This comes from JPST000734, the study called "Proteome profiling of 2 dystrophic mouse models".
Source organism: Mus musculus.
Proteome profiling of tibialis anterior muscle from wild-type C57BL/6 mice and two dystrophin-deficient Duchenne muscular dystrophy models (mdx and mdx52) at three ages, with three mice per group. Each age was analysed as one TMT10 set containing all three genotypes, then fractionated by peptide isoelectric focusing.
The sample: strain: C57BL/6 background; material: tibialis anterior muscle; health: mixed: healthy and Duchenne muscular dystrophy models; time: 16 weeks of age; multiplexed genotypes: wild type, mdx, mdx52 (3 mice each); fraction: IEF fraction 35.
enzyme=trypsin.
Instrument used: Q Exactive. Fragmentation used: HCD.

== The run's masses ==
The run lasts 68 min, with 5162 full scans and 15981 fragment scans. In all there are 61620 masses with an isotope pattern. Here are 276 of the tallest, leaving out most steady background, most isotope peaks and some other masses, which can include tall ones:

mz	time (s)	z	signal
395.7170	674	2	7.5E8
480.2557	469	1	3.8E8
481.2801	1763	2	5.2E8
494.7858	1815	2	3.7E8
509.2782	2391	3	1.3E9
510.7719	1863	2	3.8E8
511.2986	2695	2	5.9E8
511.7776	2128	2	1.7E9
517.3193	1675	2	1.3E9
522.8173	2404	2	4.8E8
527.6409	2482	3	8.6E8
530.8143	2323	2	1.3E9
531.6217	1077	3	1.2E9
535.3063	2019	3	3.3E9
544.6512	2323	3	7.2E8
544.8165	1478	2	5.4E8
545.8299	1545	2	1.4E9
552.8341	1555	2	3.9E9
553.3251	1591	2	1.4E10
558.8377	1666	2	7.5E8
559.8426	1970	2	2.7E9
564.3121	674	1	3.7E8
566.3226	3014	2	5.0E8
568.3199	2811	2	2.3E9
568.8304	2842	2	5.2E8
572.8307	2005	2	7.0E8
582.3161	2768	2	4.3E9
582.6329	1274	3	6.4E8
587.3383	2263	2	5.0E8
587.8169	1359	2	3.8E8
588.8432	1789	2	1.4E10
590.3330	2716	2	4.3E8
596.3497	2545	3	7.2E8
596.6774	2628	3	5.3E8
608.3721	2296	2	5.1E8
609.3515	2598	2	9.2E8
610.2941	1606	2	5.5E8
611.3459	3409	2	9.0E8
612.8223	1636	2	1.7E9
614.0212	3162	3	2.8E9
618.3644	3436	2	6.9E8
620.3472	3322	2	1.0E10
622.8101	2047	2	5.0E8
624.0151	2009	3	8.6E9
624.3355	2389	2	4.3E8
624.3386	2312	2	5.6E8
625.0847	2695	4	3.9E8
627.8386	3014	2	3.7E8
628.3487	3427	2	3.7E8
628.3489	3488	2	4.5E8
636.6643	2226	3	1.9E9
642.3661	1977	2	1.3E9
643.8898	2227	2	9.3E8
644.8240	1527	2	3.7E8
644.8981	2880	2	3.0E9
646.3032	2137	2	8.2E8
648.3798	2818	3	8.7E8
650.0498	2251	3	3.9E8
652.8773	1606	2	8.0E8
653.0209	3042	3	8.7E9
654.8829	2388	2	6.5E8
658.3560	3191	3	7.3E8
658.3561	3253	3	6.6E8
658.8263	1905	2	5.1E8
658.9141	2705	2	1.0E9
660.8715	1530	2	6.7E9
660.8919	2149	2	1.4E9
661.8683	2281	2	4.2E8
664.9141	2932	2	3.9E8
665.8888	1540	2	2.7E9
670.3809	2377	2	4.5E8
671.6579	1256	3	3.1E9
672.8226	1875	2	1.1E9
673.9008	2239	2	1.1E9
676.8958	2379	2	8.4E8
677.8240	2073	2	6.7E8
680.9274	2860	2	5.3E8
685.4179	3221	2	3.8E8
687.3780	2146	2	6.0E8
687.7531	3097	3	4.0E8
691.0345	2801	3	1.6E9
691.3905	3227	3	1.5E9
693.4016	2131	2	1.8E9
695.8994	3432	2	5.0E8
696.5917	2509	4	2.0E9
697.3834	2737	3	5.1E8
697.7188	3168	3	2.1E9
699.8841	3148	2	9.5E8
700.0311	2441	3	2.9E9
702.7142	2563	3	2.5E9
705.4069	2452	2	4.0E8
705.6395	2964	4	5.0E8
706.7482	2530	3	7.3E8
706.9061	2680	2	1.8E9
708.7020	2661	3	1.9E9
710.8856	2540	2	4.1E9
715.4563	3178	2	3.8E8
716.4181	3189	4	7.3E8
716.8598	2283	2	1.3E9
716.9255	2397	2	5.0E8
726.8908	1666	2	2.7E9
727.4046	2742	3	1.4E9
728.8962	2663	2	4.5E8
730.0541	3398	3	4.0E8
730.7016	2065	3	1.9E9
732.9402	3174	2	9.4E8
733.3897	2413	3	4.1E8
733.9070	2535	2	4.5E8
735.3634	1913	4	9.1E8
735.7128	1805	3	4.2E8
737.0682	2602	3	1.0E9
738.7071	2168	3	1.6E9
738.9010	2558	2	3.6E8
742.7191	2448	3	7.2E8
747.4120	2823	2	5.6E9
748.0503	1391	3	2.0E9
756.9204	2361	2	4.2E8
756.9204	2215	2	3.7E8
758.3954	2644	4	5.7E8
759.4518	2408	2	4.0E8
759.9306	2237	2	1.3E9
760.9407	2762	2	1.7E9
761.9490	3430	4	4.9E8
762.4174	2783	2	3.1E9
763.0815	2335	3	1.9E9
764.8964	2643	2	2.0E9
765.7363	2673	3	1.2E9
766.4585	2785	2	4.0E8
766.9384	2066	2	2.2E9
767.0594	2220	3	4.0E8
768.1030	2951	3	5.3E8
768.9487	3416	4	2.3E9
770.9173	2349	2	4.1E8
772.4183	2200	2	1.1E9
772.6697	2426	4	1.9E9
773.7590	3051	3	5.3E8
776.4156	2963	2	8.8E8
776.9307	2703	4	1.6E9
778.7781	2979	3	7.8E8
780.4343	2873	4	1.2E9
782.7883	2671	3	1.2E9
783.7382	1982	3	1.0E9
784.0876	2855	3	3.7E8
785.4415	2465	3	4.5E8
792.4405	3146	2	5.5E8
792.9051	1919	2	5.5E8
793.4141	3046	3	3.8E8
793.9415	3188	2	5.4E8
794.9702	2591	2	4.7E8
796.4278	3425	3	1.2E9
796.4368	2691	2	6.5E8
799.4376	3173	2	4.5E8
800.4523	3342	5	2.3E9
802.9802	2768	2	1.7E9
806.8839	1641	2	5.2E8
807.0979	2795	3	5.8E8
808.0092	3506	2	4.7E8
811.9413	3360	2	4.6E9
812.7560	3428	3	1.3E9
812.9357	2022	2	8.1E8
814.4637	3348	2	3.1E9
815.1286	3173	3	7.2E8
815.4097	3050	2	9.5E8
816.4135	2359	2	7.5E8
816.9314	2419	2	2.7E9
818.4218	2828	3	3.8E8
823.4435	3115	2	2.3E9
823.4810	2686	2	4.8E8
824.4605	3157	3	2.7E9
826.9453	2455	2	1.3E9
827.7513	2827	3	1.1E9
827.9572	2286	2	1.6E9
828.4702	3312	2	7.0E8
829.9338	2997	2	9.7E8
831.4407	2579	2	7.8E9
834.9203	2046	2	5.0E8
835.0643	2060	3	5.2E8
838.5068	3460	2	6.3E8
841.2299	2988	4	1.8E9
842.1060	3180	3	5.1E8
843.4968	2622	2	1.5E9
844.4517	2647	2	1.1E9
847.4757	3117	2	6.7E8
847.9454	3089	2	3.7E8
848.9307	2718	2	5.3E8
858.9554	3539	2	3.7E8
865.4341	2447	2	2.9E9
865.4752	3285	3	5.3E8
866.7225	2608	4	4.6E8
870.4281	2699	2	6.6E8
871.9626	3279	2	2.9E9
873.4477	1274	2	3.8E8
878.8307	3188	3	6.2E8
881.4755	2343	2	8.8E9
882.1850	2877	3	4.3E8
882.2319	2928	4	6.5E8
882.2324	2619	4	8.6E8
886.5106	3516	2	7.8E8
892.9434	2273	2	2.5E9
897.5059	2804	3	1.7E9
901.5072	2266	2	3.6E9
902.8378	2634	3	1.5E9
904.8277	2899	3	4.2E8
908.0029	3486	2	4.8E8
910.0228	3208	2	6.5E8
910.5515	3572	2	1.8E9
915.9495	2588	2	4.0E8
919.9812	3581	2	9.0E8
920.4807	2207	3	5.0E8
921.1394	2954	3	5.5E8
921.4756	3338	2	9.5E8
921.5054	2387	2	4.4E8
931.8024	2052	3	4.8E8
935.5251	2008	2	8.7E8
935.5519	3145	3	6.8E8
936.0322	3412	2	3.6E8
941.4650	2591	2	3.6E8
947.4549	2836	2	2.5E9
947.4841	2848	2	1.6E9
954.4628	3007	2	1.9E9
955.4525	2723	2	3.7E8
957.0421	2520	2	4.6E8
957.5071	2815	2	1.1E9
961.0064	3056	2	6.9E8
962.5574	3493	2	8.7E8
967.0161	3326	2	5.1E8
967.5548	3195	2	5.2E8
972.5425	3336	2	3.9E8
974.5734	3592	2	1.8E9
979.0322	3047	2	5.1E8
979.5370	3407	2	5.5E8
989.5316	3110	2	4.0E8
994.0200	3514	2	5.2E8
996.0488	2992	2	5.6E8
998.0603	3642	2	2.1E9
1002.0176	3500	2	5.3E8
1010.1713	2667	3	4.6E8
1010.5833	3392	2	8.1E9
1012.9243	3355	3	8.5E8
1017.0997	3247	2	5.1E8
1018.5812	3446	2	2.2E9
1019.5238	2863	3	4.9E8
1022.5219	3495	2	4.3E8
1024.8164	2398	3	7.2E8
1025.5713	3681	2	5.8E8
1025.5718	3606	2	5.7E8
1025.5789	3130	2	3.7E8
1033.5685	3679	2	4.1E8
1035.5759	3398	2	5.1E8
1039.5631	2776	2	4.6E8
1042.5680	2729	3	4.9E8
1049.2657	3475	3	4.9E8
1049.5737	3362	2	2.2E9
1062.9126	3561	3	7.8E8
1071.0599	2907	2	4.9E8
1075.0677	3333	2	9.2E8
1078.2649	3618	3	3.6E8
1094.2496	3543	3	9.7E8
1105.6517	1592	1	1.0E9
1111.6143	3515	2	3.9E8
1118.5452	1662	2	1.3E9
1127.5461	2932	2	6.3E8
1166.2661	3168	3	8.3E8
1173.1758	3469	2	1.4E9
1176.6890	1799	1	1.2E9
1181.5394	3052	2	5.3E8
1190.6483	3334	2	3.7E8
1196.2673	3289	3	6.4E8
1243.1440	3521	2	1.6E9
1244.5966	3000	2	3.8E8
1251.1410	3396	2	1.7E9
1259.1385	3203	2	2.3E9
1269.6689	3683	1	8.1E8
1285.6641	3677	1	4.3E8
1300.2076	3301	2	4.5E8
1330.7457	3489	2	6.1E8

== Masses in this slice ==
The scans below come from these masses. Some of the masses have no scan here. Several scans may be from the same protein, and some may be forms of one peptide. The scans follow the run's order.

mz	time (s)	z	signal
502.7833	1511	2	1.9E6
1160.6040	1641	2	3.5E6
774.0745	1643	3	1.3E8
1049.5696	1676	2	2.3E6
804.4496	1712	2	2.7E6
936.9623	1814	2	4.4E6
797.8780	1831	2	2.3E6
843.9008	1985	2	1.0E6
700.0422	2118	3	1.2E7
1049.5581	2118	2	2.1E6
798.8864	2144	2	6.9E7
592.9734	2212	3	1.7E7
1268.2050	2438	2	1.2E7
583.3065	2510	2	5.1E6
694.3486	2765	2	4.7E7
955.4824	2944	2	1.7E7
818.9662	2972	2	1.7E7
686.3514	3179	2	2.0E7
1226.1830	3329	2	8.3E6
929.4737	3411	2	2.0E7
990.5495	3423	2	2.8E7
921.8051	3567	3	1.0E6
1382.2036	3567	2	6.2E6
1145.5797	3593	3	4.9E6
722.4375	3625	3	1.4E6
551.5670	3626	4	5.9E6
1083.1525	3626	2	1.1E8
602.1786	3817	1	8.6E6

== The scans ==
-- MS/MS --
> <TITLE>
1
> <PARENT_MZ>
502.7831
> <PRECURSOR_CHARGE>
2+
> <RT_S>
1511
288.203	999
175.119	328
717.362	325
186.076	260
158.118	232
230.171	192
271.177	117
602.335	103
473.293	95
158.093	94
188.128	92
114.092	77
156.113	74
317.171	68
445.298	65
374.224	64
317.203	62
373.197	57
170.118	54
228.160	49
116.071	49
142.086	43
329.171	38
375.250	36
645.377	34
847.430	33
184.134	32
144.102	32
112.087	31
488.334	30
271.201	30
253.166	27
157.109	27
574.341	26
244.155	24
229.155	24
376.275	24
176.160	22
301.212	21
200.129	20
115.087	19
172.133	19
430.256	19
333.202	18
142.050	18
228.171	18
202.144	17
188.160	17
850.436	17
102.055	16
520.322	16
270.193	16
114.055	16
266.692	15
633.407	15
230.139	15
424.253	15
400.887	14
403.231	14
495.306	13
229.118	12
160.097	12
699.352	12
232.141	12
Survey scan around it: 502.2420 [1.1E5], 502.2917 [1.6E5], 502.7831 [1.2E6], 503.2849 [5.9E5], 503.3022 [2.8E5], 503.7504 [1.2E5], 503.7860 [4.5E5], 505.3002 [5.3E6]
Peak assignments: 288.203 y2, 175.119 y1, 717.362 b5, 230.171 tag ion, 271.177 y2-NH3, 602.335 b4, 473.293 b3, 158.093 y1-NH3, 445.298 a3, 374.224 b2, 317.203 b1, 112.087 imm. R-NH3, 157.109 y1-H2O, 574.341 a4, 102.055 imm. E, 270.193 y2-H2O, 403.231 y3, 229.118 VE internal, 699.352 b5-H2O
Candidate: [TMT6plex]-SGVEDLR
Confidence: confident, 99%
Competing matches: nothing close

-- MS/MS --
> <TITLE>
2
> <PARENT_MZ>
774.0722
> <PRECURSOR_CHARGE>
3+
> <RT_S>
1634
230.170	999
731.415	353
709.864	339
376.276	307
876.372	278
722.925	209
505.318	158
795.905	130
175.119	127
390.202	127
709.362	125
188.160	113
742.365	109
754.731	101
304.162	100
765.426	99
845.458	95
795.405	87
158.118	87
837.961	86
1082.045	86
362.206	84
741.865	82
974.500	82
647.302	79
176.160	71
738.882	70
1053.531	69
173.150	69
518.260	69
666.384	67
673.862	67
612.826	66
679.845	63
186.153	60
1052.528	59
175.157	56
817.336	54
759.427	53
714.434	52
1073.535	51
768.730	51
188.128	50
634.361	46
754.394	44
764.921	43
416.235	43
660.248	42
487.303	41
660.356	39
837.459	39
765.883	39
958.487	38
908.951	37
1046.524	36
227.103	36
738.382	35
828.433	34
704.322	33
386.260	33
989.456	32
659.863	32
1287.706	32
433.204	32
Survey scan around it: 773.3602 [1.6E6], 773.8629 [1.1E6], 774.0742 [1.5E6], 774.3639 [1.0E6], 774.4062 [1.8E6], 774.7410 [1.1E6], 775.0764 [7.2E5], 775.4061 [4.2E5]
Peak assignments: 230.170 tag ion, 731.415 y4, 376.276 y1, 876.372 b6, 722.925 y8^2, 505.318 y2, 795.905 b10^2 13C, 390.202 b1, 845.458 y5, 795.405 b10^2, 362.206 a1, 974.500 y6, 647.302 b3, 518.260 b2, 666.384 y7^2, 673.862 b8^2, 714.434 IK[TMT6plex]EN internal, 634.361 y3, 487.303 y2-H2O, 837.459 y11^2, 738.382 b9^2, 828.433 y5-NH3, 704.322 b4, 989.456 b7
Candidate: [TMT6plex]-C[Carbamidomethyl]QEGGDIK[TMT6plex]ENPEEK[TMT6plex]
Confidence: confident, 99%
Competing matches: nothing close

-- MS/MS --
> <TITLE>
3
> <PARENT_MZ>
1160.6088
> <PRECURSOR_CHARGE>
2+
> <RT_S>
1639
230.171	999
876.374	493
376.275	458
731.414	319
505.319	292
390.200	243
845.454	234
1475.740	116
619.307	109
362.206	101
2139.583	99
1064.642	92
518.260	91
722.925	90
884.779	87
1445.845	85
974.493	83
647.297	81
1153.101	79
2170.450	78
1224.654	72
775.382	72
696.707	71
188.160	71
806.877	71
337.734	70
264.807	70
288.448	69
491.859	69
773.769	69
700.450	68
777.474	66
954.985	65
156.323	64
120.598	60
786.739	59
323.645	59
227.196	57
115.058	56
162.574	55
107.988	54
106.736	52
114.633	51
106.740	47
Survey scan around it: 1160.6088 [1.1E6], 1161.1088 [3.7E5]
The same neutral mass as scan 2, at another charge and at about the same time. The peaks in common include scan 2's b3, b6, y1, y2, y4, y5, y6 and y8^2.
Peak assignments: 230.171 tag ion, 876.374 b6, 376.275 y1, 731.414 y4, 505.319 y2, 390.200 b1, 845.454 y5, 1475.740 b9, 619.307 a3, 362.206 a1, 518.260 b2, 722.925 y8^2, 974.493 y6, 647.297 b3
Candidate: [TMT6plex]-C[Carbamidomethyl]QEGGDIK[TMT6plex]ENPEEK[TMT6plex]
Confidence: confident, 99%
Competing matches: nothing close

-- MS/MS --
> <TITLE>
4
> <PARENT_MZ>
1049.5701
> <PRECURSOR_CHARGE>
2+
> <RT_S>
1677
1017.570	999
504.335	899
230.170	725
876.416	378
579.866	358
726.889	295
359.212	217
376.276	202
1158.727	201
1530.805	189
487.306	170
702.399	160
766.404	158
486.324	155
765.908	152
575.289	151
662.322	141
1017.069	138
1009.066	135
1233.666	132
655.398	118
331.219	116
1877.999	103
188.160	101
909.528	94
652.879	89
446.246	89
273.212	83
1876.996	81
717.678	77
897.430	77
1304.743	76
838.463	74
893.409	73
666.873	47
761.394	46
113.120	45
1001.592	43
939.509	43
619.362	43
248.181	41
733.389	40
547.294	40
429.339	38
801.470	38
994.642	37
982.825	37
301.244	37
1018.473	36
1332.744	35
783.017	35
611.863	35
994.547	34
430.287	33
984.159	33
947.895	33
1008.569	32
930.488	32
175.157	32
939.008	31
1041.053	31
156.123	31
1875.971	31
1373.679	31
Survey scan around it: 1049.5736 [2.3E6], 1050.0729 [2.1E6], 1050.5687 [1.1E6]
Peak assignments: 1017.570 p-CH4SO^2, 504.335 y2, 230.170 tag ion, 876.416 b6, 579.866 y6-CH4SO^2, 359.212 b1, 376.276 y1, 1158.727 y6-CH4SO, 1530.805 b10-CH4SO, 487.306 y2-NH3, 702.399 y4-CH4SO, 766.404 y4, 486.324 y2-H2O, 575.289 b3, 662.322 b4, 1233.666 b7, 331.219 a1, 446.246 b2, 1304.743 a8, 666.873 b8^2, 761.394 b5, 619.362 y3, 733.389 a5, 547.294 a3, 801.470 y5-CH4SO, 1332.744 b8, 611.863 y6^2, 1041.053 p-NH3^2
Candidate: [TMT6plex]-ESESVDK[TMT6plex]VM[Oxidation]DQK[TMT6plex]
Confidence: confident, 99%
Competing matches: nothing close

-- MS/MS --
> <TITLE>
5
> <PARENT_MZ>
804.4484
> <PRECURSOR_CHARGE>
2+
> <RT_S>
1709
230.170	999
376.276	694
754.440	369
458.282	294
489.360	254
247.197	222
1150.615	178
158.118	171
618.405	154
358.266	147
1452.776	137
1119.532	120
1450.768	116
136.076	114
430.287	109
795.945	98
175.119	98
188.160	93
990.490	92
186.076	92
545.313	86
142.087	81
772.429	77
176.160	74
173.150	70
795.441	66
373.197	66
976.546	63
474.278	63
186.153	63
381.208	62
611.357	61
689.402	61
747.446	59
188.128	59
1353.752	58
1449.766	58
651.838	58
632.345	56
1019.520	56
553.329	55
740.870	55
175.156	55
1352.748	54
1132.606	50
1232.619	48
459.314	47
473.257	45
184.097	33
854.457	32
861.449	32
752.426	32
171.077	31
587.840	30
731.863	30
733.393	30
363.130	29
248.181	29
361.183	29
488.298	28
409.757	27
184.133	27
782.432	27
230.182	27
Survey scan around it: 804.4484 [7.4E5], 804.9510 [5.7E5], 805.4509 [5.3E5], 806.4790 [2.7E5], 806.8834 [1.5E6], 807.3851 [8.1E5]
Peak assignments: 230.170 tag ion, 376.276 y1, 458.282 b1, 489.360 y2, 1150.615 y8, 618.405 y3, 358.266 y1-H2O, 1119.532 b7, 430.287 a1, 795.945 p-H2O^2 13C, 990.490 b6, 545.313 b2, 795.441 p-H2O^2, 976.546 y6, 747.446 y4, 632.345 b3, 1132.606 y8-H2O, 1232.619 b8, 861.449 b5, 733.393 b4
Candidate: [TMT6plex]-K[Succinyl]SSTQEEIK[TMT6plex]
Confidence: probable, 90%
Competing matches: nothing close

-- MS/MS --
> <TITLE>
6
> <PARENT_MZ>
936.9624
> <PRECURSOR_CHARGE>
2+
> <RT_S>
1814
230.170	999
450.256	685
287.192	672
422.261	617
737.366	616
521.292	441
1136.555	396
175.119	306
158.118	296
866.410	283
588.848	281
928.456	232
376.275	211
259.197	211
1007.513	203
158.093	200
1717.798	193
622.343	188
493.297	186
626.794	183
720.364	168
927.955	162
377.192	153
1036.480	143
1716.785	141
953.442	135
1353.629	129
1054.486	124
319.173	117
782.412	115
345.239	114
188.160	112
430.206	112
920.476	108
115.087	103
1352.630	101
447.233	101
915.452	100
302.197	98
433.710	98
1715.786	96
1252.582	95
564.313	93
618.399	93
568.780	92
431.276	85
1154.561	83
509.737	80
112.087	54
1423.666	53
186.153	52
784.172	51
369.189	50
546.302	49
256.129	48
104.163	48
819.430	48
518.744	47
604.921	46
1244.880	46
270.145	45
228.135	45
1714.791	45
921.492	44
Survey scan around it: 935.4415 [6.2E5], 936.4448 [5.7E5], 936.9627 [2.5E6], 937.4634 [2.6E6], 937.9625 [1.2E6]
Peak assignments: 230.170 tag ion, 450.256 b2, 287.192 b1, 422.261 a2, 737.366 b5, 521.292 b3, 1136.555 y11, 175.119 y1, 866.410 b6, 928.456 p-NH3^2, 259.197 a1, 1007.513 y10, 158.093 y1-NH3, 622.343 b4, 493.297 a3, 720.364 y7, 927.955 p-H2O^2, 1036.480 b8-H2O, 953.442 b7, 1353.629 y13 13C, 1054.486 b8, 319.173 y3, 430.206 y4-NH3, 920.476 y9, 1352.630 y13, 447.233 y4, 568.780 y11^2, 112.087 imm. R-NH3, 1423.666 y14, 546.302 y5, 819.430 y8, 228.135 VQ internal
Candidate: [TMT6plex]-GYATDESTVSSVQGSR
Confidence: confident, 99%
Competing matches: nothing close

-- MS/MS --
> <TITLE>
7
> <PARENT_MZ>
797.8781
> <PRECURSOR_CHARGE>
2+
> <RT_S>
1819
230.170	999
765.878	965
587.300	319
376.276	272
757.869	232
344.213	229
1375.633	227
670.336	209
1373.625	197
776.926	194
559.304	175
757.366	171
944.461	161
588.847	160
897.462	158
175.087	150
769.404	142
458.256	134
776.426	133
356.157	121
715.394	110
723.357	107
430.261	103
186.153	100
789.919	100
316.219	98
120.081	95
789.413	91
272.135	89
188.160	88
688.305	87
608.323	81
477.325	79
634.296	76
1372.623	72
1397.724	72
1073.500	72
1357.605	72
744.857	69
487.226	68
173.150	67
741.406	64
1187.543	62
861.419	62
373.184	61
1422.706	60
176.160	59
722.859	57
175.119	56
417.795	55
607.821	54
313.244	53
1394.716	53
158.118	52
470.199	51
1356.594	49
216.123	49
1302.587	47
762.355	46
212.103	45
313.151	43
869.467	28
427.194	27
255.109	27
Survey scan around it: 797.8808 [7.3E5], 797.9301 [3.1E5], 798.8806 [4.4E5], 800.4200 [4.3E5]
Peak assignments: 230.170 tag ion, 765.878 p-CH4SO^2, 587.300 b3, 344.213 b1, 670.336 b4-CH4SO, 559.304 a3, 944.461 y8-CH4SO, 897.462 b6-CH4SO, 769.404 b5-CH4SO, 458.256 b2, 356.157 y3-NH3, 430.261 a2, 316.219 a1, 120.081 imm. F, 272.135 y2, 634.296 y5, 1073.500 y9-CH4SO, 487.226 y4, 1187.543 y10-CH4SO, 861.419 y7, 373.184 y3, 175.119 y1, 470.199 y4-NH3, 762.355 y6, 255.109 y2-NH3
Candidate: [TMT6plex]-NNEM[Oxidation]VQFNTD[Dehydrated]R
Confidence: probable, 90%
Competing matches: nothing close

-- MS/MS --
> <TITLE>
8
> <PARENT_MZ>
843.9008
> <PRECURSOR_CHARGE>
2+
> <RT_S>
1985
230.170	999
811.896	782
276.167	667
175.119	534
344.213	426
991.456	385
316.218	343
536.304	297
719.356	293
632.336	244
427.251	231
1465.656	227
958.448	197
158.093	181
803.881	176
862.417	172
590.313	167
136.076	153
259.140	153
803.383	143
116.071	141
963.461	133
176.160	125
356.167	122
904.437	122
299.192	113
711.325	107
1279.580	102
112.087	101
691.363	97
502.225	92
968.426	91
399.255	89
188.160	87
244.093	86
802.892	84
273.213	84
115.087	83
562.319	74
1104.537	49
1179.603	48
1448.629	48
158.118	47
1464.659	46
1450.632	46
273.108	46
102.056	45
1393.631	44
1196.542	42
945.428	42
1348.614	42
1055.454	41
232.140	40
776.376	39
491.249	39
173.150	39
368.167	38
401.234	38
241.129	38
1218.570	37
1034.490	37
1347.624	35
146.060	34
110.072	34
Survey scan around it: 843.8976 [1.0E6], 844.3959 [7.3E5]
Peak assignments: 230.170 tag ion, 811.896 p-CH4SO^2, 276.167 y2, 175.119 y1, 344.213 b1, 991.456 b6-CH4SO, 316.218 a1, 719.356 b4-CH4SO, 632.336 y5, 427.251 b2-CH4SO, 158.093 y1-NH3, 590.313 b3-CH4SO, 136.076 imm. Y, 259.140 y2-NH3, 904.437 y7, 1279.580 y10-CH4SO, 112.087 imm. R-NH3, 502.225 y4-NH3, 1104.537 b7-CH4SO, 102.056 imm. E, 1196.542 y9, 1055.454 b6, 491.249 b2, 1347.624 b9-CH4SO
Candidate: [TMT6plex]-NM[Oxidation]YEEE[Methyl]INETR
Confidence: possible, 45%
Competing matches: [TMT6plex]-NM[Oxidation]YEE[Methyl]EINETR [possible, 45%]

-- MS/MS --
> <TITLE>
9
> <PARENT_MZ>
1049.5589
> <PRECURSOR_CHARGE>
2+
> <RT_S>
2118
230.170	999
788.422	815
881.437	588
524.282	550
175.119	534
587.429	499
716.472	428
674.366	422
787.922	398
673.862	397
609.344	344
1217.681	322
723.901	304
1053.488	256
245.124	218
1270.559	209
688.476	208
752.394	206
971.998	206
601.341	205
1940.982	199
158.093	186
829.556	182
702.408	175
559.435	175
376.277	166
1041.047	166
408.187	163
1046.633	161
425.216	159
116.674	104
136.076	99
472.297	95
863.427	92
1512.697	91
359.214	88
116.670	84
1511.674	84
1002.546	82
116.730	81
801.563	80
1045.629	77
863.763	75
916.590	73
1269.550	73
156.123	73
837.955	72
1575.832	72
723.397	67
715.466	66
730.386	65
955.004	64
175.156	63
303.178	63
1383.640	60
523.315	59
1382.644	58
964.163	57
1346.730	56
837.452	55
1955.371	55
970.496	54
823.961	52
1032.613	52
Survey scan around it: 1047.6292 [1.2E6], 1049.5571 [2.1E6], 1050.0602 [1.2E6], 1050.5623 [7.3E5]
Peak assignments: 230.170 tag ion, 881.437 y7, 524.282 y4, 175.119 y1, 587.429 b1, 716.472 b2, 674.366 b8^2 13C, 787.922 b10^2, 673.862 b8^2, 609.344 b7^2, 1217.681 b7, 1053.488 y9, 245.124 y2-NH3, 688.476 a2, 752.394 y6, 158.093 y1-NH3, 829.556 b3, 559.435 a1, 1041.047 p-NH3^2, 408.187 y3-NH3, 425.216 y3, 136.076 imm. Y, 863.427 y7-H2O, 1511.674 y13, 801.563 a3, 1045.629 b5, 916.590 b4, 1269.550 y11, 837.955 b11^2 13C, 723.397 b9^2, 1383.640 y12 13C, 1382.644 y12, 1346.730 b8, 837.452 b11^2
Candidate: [TMT6plex]-K[TMT6plex]EISEGDEVEVYSR
Confidence: confident, 99%
Competing matches: nothing close

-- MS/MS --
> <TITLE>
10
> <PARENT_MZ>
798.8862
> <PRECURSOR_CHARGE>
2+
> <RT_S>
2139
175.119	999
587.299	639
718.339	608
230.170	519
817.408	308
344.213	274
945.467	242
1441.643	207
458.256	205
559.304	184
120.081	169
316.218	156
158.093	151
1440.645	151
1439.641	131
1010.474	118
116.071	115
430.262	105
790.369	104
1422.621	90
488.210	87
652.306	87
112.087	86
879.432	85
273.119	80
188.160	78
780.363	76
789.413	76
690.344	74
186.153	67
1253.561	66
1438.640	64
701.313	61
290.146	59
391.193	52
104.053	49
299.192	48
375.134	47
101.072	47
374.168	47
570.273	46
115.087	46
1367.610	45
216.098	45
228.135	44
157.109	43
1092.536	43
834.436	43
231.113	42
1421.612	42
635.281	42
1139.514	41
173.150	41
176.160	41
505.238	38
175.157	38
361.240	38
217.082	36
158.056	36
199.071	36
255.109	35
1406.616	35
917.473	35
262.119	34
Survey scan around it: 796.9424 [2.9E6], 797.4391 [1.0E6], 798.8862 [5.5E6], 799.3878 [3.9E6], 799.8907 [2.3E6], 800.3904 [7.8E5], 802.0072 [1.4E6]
Compared with scan 7, the neutral mass is about 2.02 Da heavier. The peaks in common include scan 7's b1, b2, b3 and y1.
Peak assignments: 175.119 y1, 587.299 b3, 718.339 b4, 230.170 tag ion, 817.408 b5, 344.213 b1, 945.467 b6, 458.256 b2, 559.304 a3, 120.081 imm. F, 316.218 a1, 158.093 y1-NH3, 1010.474 y8, 430.262 a2, 790.369 p-NH3^2, 488.210 y4-NH3, 652.306 y5, 112.087 imm. R-NH3, 879.432 y7, 273.119 y2-NH3, 780.363 y6, 789.413 a5, 690.344 a4, 1253.561 y10, 701.313 b4-NH3, 290.146 y2, 391.193 y3, 104.053 imm. M, 375.134 NEM internal, 101.072 imm. Q, 374.168 y3-NH3, 570.273 b3-NH3, 216.098 NT internal, 228.135 VQ internal, 157.109 y1-H2O, 1092.536 b7, 635.281 y5-NH3, 1139.514 y9, 505.238 y4, 217.082 TD internal, 199.071 TD-H2O internal, 917.473 a6, 262.119 FN internal
Candidate: [TMT6plex]-NNEMVQFNTDR
Confidence: confident, 99%
Competing matches: nothing close

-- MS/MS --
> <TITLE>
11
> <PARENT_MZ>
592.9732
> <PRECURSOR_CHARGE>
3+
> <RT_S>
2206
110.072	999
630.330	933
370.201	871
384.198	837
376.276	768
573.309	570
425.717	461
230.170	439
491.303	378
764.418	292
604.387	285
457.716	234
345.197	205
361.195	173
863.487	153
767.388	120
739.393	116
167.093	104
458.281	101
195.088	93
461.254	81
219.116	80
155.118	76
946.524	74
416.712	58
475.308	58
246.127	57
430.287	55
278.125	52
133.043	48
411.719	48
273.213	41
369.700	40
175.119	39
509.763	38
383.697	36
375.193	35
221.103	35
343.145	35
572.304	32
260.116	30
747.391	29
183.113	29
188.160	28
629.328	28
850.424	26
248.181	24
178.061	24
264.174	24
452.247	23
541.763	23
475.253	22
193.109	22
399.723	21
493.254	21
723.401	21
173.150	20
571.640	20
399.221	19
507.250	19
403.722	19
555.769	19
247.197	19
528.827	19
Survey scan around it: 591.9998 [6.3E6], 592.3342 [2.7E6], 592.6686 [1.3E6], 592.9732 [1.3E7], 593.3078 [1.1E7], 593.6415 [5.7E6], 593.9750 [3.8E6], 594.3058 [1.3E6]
Peak assignments: 110.072 imm. H, 630.330 b4, 384.198 b5^2, 376.276 y1, 573.309 b3, 230.170 tag ion, 491.303 y2, 764.418 y4, 604.387 y3, 457.716 b6^2, 345.197 b1, 863.487 y5, 767.388 b5, 739.393 a5, 167.093 GH-CO internal, 458.281 b2, 195.088 GH internal, 946.524 y6-CH4SO, 430.287 a2, 133.043 imm. C(cam), 375.193 b5-H2O^2, 747.391 y4-NH3, 850.424 b6-CH4SO, 571.640 p-CH4SO^3, 507.250 b7^2
Candidate: [TMT6plex]-DIDGHM[Oxidation]VC[Carbamidomethyl]LDK[TMT6plex]
Confidence: confident, 99%
Competing matches: nothing close

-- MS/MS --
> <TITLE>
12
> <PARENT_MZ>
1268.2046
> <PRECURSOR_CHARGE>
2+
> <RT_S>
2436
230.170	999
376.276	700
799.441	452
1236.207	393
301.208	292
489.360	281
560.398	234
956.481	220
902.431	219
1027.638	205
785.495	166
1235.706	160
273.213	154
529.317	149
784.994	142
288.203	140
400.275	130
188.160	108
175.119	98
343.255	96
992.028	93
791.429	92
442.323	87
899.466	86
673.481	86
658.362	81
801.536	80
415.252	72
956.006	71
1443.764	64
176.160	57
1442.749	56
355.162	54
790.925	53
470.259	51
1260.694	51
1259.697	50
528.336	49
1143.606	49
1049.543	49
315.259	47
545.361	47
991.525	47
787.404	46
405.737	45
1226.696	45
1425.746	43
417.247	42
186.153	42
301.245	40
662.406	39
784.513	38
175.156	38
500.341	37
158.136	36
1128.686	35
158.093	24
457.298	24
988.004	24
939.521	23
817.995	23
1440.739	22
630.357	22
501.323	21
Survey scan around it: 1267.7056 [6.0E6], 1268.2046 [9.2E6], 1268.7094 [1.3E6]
Peak assignments: 230.170 tag ion, 376.276 y1, 1236.207 p-CH4SO^2 13C, 301.208 b1, 489.360 y2, 560.398 y3, 902.431 b6, 1027.638 y7, 1235.706 p-CH4SO^2, 273.213 a1, 529.317 b3, 400.275 b2, 673.481 y4, 658.362 b4, 801.536 y5, 355.162 PEQ internal, 1260.694 b7 13C, 1259.697 b7, 787.404 b5, 784.513 y5-NH3, 1128.686 y8, 988.004 b13^2, 501.323 a3
Candidate: [TMT6plex]-AVEEEDK[TMT6plex]M[Oxidation]TPEQLAIK[TMT6plex] picked at isotope +1
Confidence: confident, 99%
Competing matches: nothing close

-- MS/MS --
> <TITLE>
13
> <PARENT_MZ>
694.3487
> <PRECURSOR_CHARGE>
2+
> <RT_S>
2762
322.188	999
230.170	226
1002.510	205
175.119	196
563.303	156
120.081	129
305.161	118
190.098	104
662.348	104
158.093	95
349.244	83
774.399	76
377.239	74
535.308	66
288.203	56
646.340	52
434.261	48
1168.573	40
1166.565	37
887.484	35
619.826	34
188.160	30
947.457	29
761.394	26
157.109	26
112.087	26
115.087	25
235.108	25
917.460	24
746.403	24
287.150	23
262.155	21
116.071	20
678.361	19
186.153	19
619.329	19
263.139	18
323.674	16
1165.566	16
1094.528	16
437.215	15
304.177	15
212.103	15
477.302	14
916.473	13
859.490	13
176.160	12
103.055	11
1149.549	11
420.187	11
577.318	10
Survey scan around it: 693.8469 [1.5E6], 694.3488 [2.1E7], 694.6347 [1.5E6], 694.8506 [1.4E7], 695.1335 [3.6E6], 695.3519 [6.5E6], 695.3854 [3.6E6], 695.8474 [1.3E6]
Peak assignments: 322.188 y2, 230.170 tag ion, 1002.510 b7-CH4SO, 175.119 y1, 563.303 b3, 120.081 imm. F, 305.161 y2-NH3, 662.348 p-CH4SO^2, 158.093 y1-NH3, 349.244 a1, 774.399 b5-CH4SO, 377.239 b1, 535.308 a3, 646.340 b4-CH4SO, 434.261 b2, 887.484 b6-CH4SO, 947.457 y8-CH4SO, 761.394 y6-CH4SO, 157.109 y1-H2O, 112.087 imm. R-NH3, 678.361 y5, 437.215 y3, 304.177 y2-H2O, 420.187 y3-NH3
Candidate: [TMT6plex]-FGEM[Oxidation]QLDFR
Confidence: confident, 99%
Competing matches: nothing close

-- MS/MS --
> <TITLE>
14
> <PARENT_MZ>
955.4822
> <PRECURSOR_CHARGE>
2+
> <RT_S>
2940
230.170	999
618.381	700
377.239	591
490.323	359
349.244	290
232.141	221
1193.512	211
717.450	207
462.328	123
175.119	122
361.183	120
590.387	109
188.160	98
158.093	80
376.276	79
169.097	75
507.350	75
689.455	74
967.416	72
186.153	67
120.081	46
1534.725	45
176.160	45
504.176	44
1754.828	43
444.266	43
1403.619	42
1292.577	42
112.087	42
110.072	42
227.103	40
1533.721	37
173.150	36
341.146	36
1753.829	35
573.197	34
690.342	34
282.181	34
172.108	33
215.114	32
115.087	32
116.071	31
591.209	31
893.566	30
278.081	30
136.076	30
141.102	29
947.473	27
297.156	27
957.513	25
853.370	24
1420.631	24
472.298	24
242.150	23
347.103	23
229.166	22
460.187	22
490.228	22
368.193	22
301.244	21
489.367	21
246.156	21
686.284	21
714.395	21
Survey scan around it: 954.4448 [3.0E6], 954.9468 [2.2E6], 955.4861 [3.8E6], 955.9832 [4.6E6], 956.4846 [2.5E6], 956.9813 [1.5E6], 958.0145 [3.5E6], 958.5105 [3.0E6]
Peak assignments: 230.170 tag ion, 618.381 b3, 377.239 b1, 490.323 b2, 349.244 a1, 232.141 y2, 1193.512 y10, 717.450 b4, 462.328 a2, 175.119 y1, 361.183 y3, 590.387 a3, 158.093 y1-NH3, 689.455 a4, 967.416 y8, 120.081 imm. F, 1534.725 y13 13C, 504.176 PENM[Dioxidation] internal, 1403.619 y12-NH3, 1292.577 y11, 112.087 imm. R-NH3, 227.103 PE internal, 1533.721 y13, 341.146 PEN internal, 690.342 y6, 215.114 y2-NH3, 591.209 PENM[Dioxidation]S internal, 278.081 NM[Dioxidation] internal, 853.370 y7, 1420.631 y12, 242.150 IQ internal, 490.228 y4
Candidate: [TMT6plex]-FIQVPENM[Dioxidation]SIEEGR
Confidence: probable, 90%
Competing matches: nothing close

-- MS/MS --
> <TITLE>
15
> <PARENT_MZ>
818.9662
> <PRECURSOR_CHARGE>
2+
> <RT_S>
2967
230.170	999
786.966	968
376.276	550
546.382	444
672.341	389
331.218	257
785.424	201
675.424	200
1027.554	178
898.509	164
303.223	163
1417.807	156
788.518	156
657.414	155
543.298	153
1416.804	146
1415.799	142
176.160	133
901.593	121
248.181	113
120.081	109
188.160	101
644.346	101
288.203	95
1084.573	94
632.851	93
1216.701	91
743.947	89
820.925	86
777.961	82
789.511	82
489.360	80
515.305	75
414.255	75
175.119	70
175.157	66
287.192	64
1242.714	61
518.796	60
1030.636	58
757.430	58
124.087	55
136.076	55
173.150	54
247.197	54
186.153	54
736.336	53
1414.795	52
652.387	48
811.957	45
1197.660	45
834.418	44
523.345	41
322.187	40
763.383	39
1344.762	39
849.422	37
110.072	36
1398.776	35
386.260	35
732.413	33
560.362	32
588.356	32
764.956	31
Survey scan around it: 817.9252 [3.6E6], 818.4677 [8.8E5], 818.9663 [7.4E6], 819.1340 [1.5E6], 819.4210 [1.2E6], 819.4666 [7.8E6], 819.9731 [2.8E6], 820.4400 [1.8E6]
Peak assignments: 230.170 tag ion, 786.966 p-CH4SO^2, 376.276 y1, 546.382 y3, 672.341 b4-CH4SO, 331.218 b1, 785.424 b5-CH4SO, 675.424 y4, 1027.554 b7-CH4SO, 898.509 b6-CH4SO, 303.223 a1, 657.414 y4-H2O, 543.298 b3-CH4SO, 901.593 y6, 1084.573 b8-CH4SO, 489.360 y2, 414.255 b2-CH4SO, 1242.714 y9-CH4SO, 1030.636 y7, 736.336 b4, 1197.660 b9-CH4SO, 849.422 b5
Candidate: [TMT6plex]-TM[Oxidation]EEILEGLK[TMT6plex]
Confidence: confident, 99%
Competing matches: nothing close

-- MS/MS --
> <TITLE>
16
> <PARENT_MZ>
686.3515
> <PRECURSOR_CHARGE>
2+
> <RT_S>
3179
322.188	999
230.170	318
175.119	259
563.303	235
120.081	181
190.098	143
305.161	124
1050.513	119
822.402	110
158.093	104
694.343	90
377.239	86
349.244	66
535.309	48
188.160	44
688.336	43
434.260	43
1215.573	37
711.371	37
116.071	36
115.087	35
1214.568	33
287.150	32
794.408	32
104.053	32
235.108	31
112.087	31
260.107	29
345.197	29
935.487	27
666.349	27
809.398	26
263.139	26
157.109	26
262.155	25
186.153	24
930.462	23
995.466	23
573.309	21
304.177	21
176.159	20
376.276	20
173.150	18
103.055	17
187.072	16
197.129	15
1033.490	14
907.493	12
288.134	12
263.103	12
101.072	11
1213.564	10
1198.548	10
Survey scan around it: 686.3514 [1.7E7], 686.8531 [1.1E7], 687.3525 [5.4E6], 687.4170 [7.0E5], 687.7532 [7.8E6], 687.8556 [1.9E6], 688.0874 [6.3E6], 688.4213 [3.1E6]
Relative to scan 13, the neutral mass is about 15.99 Da lighter. Shared peaks include that scan's b1, b2, b3, y1 and y2.
Peak assignments: 322.188 y2, 230.170 tag ion, 175.119 y1, 563.303 b3, 120.081 imm. F, 305.161 y2-NH3, 1050.513 b7, 822.402 b5, 158.093 y1-NH3, 694.343 b4, 377.239 b1, 349.244 a1, 535.309 a3, 434.260 b2, 794.408 a5, 104.053 imm. M, 235.108 DF-CO internal, 112.087 imm. R-NH3, 260.107 MQ internal, 935.487 b6, 666.349 a4, 809.398 y6, 157.109 y1-H2O, 995.466 y8, 304.177 y2-H2O, 187.072 GE internal, 1033.490 b7-NH3, 907.493 a6, 263.103 DF internal, 101.072 imm. Q
Candidate: [TMT6plex]-FGEMQLDFR
Confidence: confident, 99%
Competing matches: nothing close

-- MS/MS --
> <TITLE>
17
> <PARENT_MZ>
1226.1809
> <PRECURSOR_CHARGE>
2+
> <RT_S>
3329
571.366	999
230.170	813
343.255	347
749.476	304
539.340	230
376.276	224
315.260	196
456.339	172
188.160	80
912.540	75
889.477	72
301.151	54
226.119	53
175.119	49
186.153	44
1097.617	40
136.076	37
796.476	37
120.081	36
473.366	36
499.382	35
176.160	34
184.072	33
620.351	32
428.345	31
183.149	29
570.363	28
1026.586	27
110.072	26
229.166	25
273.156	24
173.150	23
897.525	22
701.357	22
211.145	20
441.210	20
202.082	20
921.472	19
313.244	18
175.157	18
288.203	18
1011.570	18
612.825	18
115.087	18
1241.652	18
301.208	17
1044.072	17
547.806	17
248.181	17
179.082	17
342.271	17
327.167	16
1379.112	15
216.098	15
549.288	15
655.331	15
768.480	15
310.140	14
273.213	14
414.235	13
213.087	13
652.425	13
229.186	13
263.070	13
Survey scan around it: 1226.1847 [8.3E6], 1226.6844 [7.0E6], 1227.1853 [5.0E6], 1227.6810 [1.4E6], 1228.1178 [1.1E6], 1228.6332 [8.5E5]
Peak assignments: 571.366 b3, 230.170 tag ion, 343.255 b1, 749.476 y4, 539.340 y2, 376.276 y1, 315.260 a1, 456.339 b2, 912.540 y5, 226.119 PQ internal, 1097.617 y7, 136.076 imm. Y, 796.476 b5, 428.345 a2, 183.149 PI-CO internal, 1026.586 y6, 897.525 b6, 211.145 PI internal, 441.210 PQTN internal, 1011.570 b7, 1241.652 b9, 327.167 PQT internal, 216.098 TN internal, 768.480 a5, 213.087 DP internal, 652.425 y3
Candidate: [TMT6plex]-LLDPQTNTEIANYPIYK[TMT6plex]
Confidence: confident, 99%
Competing matches: nothing close

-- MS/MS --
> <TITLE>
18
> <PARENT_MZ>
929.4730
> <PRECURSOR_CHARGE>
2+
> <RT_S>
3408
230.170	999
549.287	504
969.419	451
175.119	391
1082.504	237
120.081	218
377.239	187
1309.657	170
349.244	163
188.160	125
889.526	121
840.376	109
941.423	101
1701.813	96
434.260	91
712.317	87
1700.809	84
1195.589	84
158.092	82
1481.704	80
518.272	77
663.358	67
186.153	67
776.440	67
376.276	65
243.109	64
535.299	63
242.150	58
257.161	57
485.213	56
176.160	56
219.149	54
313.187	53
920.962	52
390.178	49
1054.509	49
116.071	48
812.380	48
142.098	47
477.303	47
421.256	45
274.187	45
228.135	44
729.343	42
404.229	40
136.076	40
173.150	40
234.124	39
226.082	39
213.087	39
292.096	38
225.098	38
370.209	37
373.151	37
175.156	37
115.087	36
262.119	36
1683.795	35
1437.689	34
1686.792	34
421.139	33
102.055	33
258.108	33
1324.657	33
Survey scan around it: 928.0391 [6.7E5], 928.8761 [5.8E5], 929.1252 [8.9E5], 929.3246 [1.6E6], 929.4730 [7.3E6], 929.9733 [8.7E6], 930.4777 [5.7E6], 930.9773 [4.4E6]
Peak assignments: 230.170 tag ion, 549.287 b3, 969.419 b6, 175.119 y1, 1082.504 b7, 120.081 imm. F, 377.239 b1, 1309.657 y10, 349.244 a1, 889.526 y7, 840.376 b5, 941.423 a6, 434.260 b2, 712.317 b4, 1195.589 b8, 158.092 y1-NH3, 1481.704 y12, 518.272 y4-NH3, 663.358 y5, 776.440 y6, 243.109 QN internal, 535.299 y4, 242.150 IQ internal, 257.161 y2-NH3, 920.962 p-NH3^2, 390.178 QNF internal, 1054.509 a7, 812.380 a5, 421.256 y3, 274.187 y2, 404.229 y3-NH3, 234.124 NF-CO internal, 292.096 M[Dioxidation]Q internal, 262.119 NF internal, 1437.689 b10, 421.139 M[Dioxidation]QE internal, 102.055 imm. E, 258.108 QE internal
Candidate: [TMT6plex]-FGDM[Dioxidation]QEIIQNFVR
Confidence: probable, 90%
Competing matches: nothing close

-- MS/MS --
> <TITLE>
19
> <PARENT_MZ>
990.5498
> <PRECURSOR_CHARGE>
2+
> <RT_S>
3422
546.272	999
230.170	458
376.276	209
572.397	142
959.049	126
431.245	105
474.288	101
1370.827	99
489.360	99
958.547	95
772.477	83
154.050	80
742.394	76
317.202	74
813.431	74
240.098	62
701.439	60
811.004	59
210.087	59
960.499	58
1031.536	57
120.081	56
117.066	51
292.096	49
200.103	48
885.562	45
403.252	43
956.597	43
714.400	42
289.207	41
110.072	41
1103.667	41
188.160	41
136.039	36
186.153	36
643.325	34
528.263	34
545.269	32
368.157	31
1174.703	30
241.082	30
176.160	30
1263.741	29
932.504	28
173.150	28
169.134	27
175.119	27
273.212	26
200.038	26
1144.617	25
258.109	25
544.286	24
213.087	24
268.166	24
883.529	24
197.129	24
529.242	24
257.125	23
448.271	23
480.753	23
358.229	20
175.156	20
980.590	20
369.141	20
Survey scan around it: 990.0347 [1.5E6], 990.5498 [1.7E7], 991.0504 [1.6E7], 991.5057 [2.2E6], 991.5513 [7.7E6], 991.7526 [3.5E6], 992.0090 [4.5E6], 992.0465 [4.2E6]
Peak assignments: 546.272 b3, 230.170 tag ion, 376.276 y1, 572.397 y3-CH4SO, 959.049 p-CH4SO^2 13C, 431.245 b2, 1370.827 y11-CH4SO, 489.360 y2, 958.547 p-CH4SO^2, 772.477 y5-CH4SO, 742.394 b5, 317.202 b1, 813.431 b6, 701.439 y4-CH4SO, 960.499 b7, 1031.536 b8, 120.081 imm. F, 885.562 y6-CH4SO, 403.252 a2, 956.597 y7-CH4SO, 714.400 a5, 289.207 a1, 1103.667 y8-CH4SO, 643.325 b4, 528.263 b3-H2O, 1174.703 y9-CH4SO, 932.504 a7, 169.134 PV-CO internal, 1144.617 b9, 213.087 DP internal, 268.166 PVA internal, 197.129 PV internal, 529.242 b3-NH3
Candidate: [TMT6plex]-SNDPVAFALAEM[Oxidation]LK[TMT6plex]
Confidence: confident, 99%
Competing matches: nothing close

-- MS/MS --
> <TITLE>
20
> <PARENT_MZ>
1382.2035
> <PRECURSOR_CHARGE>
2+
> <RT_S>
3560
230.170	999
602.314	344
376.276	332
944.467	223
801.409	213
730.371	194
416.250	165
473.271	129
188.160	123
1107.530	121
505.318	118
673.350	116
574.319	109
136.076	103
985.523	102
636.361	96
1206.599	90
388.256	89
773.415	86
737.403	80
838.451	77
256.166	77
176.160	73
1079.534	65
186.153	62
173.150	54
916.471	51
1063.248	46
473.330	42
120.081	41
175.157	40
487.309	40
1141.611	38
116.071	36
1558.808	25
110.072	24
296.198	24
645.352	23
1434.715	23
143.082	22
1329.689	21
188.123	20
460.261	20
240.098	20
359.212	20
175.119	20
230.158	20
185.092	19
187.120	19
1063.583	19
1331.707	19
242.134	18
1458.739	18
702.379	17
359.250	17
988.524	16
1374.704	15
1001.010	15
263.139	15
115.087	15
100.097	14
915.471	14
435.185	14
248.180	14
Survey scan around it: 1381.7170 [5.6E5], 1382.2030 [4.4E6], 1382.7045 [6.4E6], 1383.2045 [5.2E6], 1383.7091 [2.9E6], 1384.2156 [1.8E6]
Peak assignments: 230.170 tag ion, 602.314 b3, 376.276 y1, 944.467 b7, 801.409 b6, 730.371 b5, 416.250 b1, 473.271 b2, 1107.530 b8, 505.318 y2, 673.350 b4, 574.319 a3, 136.076 imm. Y, 985.523 y6, 636.361 y3, 1206.599 b9, 388.256 a1, 773.415 a6, 737.403 y4, 838.451 y5, 1079.534 a8, 916.471 a7, 120.081 imm. F, 487.309 y2-H2O, 1141.611 y8, 645.352 a4, 1434.715 b11, 1329.689 y10, 1458.739 y11, 702.379 a5, 359.250 y1-NH3, 263.139 YV internal, 435.185 GAE[Methyl]Y internal
Candidate: [TMT6plex]-WGEAGAE[Methyl]YVVESTGVFTTMEK[TMT6plex]
Confidence: probable, 90%
Competing matches: nothing close

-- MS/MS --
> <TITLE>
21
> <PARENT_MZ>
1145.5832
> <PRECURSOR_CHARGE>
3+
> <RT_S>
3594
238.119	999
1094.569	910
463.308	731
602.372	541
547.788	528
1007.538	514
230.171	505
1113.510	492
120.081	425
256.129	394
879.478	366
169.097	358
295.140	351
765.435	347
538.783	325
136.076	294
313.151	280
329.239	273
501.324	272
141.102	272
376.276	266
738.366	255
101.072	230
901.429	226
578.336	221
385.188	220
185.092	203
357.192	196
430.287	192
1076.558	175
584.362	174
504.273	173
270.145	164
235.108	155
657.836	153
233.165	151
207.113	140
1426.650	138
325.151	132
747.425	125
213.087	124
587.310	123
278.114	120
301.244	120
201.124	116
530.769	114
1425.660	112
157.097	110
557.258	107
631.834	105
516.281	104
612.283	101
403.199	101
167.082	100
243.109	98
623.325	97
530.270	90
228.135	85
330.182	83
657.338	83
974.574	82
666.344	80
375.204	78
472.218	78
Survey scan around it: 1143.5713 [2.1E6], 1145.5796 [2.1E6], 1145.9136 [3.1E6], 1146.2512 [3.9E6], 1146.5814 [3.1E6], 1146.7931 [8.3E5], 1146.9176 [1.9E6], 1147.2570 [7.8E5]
Peak assignments: 238.119 SPA-H2O internal, 1094.569 b8, 463.308 y2, 602.372 b4, 1007.538 b7, 230.171 tag ion, 1113.510 y7, 120.081 imm. F, 256.129 SPA internal, 879.478 b6, 169.097 PA internal, 295.140 QSP-H2O internal, 765.435 b5, 136.076 imm. Y, 313.151 QSP internal, 329.239 b1, 501.324 b3, 141.102 PA-CO internal, 376.276 y1, 738.366 y4, 101.072 imm. Q, 901.429 y5, 578.336 y3, 185.092 SP internal, 430.287 b2, 1076.558 b8-H2O, 584.362 b4-H2O, 235.108 SF internal, 207.113 SF-CO internal, 747.425 b5-H2O, 213.087 PD internal, 278.114 YN internal, 301.244 a1, 201.124 LS internal, 1425.660 y10, 157.097 SP-CO internal, 557.258 y7^2, 516.281 PASFL internal, 612.283 y8-H2O^2, 403.199 PASF internal, 167.082 SP-H2O internal, 243.109 NQ internal
Candidate: [TMT6plex]-VTATYNQSPASFLSSILPSQPDYC[Carbamidomethyl]N[Deamidated]SK[TMT6plex]
Confidence: confident, 99%
Competing matches: nothing close

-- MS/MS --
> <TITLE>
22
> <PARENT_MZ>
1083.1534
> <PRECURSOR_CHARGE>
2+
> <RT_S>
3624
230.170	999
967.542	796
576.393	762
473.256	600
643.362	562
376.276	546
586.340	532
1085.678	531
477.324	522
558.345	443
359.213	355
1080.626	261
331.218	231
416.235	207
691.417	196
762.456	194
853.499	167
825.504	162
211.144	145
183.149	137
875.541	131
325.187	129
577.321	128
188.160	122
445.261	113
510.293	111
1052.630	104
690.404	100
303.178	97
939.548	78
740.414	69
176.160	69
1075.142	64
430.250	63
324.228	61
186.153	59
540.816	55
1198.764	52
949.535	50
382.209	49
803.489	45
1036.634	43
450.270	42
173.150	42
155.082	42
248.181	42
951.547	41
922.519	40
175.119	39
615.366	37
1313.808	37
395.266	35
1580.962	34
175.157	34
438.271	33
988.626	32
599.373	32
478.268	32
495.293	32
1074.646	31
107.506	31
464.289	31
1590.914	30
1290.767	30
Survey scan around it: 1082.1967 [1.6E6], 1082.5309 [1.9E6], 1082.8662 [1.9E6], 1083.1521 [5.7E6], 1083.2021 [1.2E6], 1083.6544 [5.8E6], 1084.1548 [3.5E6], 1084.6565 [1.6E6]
Peak assignments: 230.170 tag ion, 967.542 b8, 576.393 y3, 473.256 b3, 643.362 b5, 376.276 y1, 586.340 b4, 1085.678 y8, 477.324 y2, 558.345 a4, 359.213 b1, 1080.626 b9, 331.218 a1, 416.235 b2, 691.417 y4, 762.456 y5, 853.499 b7, 825.504 a7, 211.144 PL internal, 183.149 PL-CO internal, 875.541 y6, 325.187 PLN internal, 445.261 a3, 510.293 PLLAD internal, 1052.630 a9, 939.548 a8, 740.414 b6, 1075.142 p-NH3^2 13C, 324.228 IPL internal, 1198.764 y9, 949.535 b8-H2O, 382.209 GPLN internal, 155.082 GP internal, 615.366 a5, 395.266 PLLA internal, 438.271 PLNI internal, 988.626 y7, 1074.646 p-NH3^2, 1290.767 b11
Candidate: [TMT6plex]-EGGLGPLNIPLLADVTK[TMT6plex]
Confidence: confident, 99%
Competing matches: nothing close

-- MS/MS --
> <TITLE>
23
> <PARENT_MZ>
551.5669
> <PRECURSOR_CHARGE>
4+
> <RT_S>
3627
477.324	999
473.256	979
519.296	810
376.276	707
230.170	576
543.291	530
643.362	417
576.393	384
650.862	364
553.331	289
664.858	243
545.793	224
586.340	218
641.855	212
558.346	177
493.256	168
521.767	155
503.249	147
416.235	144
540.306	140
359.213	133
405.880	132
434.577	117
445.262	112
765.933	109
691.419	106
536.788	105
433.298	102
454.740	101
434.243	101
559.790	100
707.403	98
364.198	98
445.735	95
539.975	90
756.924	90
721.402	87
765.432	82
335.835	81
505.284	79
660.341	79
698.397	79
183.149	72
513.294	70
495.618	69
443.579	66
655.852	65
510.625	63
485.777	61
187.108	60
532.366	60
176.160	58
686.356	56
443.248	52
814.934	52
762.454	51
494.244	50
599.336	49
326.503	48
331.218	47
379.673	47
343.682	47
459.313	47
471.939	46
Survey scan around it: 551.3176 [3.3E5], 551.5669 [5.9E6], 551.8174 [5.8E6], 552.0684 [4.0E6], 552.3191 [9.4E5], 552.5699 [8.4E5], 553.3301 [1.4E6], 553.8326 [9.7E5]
Peak assignments: no ion series assigned
Candidate: unassigned

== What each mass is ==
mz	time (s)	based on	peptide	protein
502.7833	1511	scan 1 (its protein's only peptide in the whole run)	[TMT6plex]-SGVEDLR	Ehbp1 (rests on one peptide)
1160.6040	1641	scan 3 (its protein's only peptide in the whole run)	[TMT6plex]-C[Carbamidomethyl]QEGGDIK[TMT6plex]ENPEEK[TMT6plex]	Jph1 (rests on one peptide)
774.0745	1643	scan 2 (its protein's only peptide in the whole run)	[TMT6plex]-C[Carbamidomethyl]QEGGDIK[TMT6plex]ENPEEK[TMT6plex]	Jph1 (rests on one peptide)
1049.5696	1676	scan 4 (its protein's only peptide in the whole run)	[TMT6plex]-ESESVDK[TMT6plex]VM[Oxidation]DQK[TMT6plex]	Hnrnpd (rests on one peptide)
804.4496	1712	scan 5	[TMT6plex]-K[Succinyl]SSTQEEIK[TMT6plex]	Cfl2
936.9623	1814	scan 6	[TMT6plex]-GYATDESTVSSVQGSR	Fxr1
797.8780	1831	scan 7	[TMT6plex]-NNEM[Oxidation]VQFNTD[Dehydrated]R	Myot
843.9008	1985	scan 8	[TMT6plex]-NM[Oxidation]YEEE[Methyl]INETR (site uncertain)	Lmnb1
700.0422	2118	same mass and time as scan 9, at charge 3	[TMT6plex]-K[TMT6plex]EISEGDEVEVYSR	Fxr1
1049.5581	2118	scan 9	[TMT6plex]-K[TMT6plex]EISEGDEVEVYSR	Fxr1
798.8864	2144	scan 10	[TMT6plex]-NNEMVQFNTDR	Myot
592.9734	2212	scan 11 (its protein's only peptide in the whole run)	[TMT6plex]-DIDGHM[Oxidation]VC[Carbamidomethyl]LDK[TMT6plex]	Gpx4 (rests on one peptide)
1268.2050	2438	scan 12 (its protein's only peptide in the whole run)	[TMT6plex]-AVEEEDK[TMT6plex]M[Oxidation]TPEQLAIK[TMT6plex] picked at isotope +1	Psmd14 (rests on one peptide)
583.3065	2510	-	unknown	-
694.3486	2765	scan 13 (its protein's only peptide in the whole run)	[TMT6plex]-FGEM[Oxidation]QLDFR	Stt3b (rests on one peptide)
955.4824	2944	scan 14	[TMT6plex]-FIQVPENM[Dioxidation]SIEEGR	Myot
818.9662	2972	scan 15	[TMT6plex]-TM[Oxidation]EEILEGLK[TMT6plex]	Serpina3k
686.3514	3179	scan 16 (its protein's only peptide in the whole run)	[TMT6plex]-FGEMQLDFR	Stt3b (rests on one peptide)
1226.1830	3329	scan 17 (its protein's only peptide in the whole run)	[TMT6plex]-LLDPQTNTEIANYPIYK[TMT6plex]	Rabgap1 (rests on one peptide)
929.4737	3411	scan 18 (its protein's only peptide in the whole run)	[TMT6plex]-FGDM[Dioxidation]QEIIQNFVR	Ndrg2 (rests on one peptide)
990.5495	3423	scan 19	[TMT6plex]-SNDPVAFALAEM[Oxidation]LK[TMT6plex]	Tmod1
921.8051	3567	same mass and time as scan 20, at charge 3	[TMT6plex]-WGEAGAE[Methyl]YVVESTGVFTTMEK[TMT6plex]	Gapdh
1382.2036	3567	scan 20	[TMT6plex]-WGEAGAE[Methyl]YVVESTGVFTTMEK[TMT6plex]	Gapdh
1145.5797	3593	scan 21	[TMT6plex]-VTATYNQSPASFLSSILPSQPDYC[Carbamidomethyl]N[Deamidated]SK[TMT6plex]	Myot
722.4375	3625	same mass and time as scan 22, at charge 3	[TMT6plex]-EGGLGPLNIPLLADVTK[TMT6plex]	Prdx2
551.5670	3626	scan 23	unknown	-
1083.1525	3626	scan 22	[TMT6plex]-EGGLGPLNIPLLADVTK[TMT6plex]	Prdx2
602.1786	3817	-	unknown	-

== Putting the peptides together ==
- Scans 6 and 9: 2 peptides of RNA-binding protein FXR1 (Fxr1, Q61584). These scans cover residues 57-70 and 395-410 of its 677 residues.
- Scans 7, 10, 14 and 21: 3 peptides of Myotilin (Myot, Q9JIF9). These scans cover residues 84-110, 250-263 and 383-393 of its 496 residues.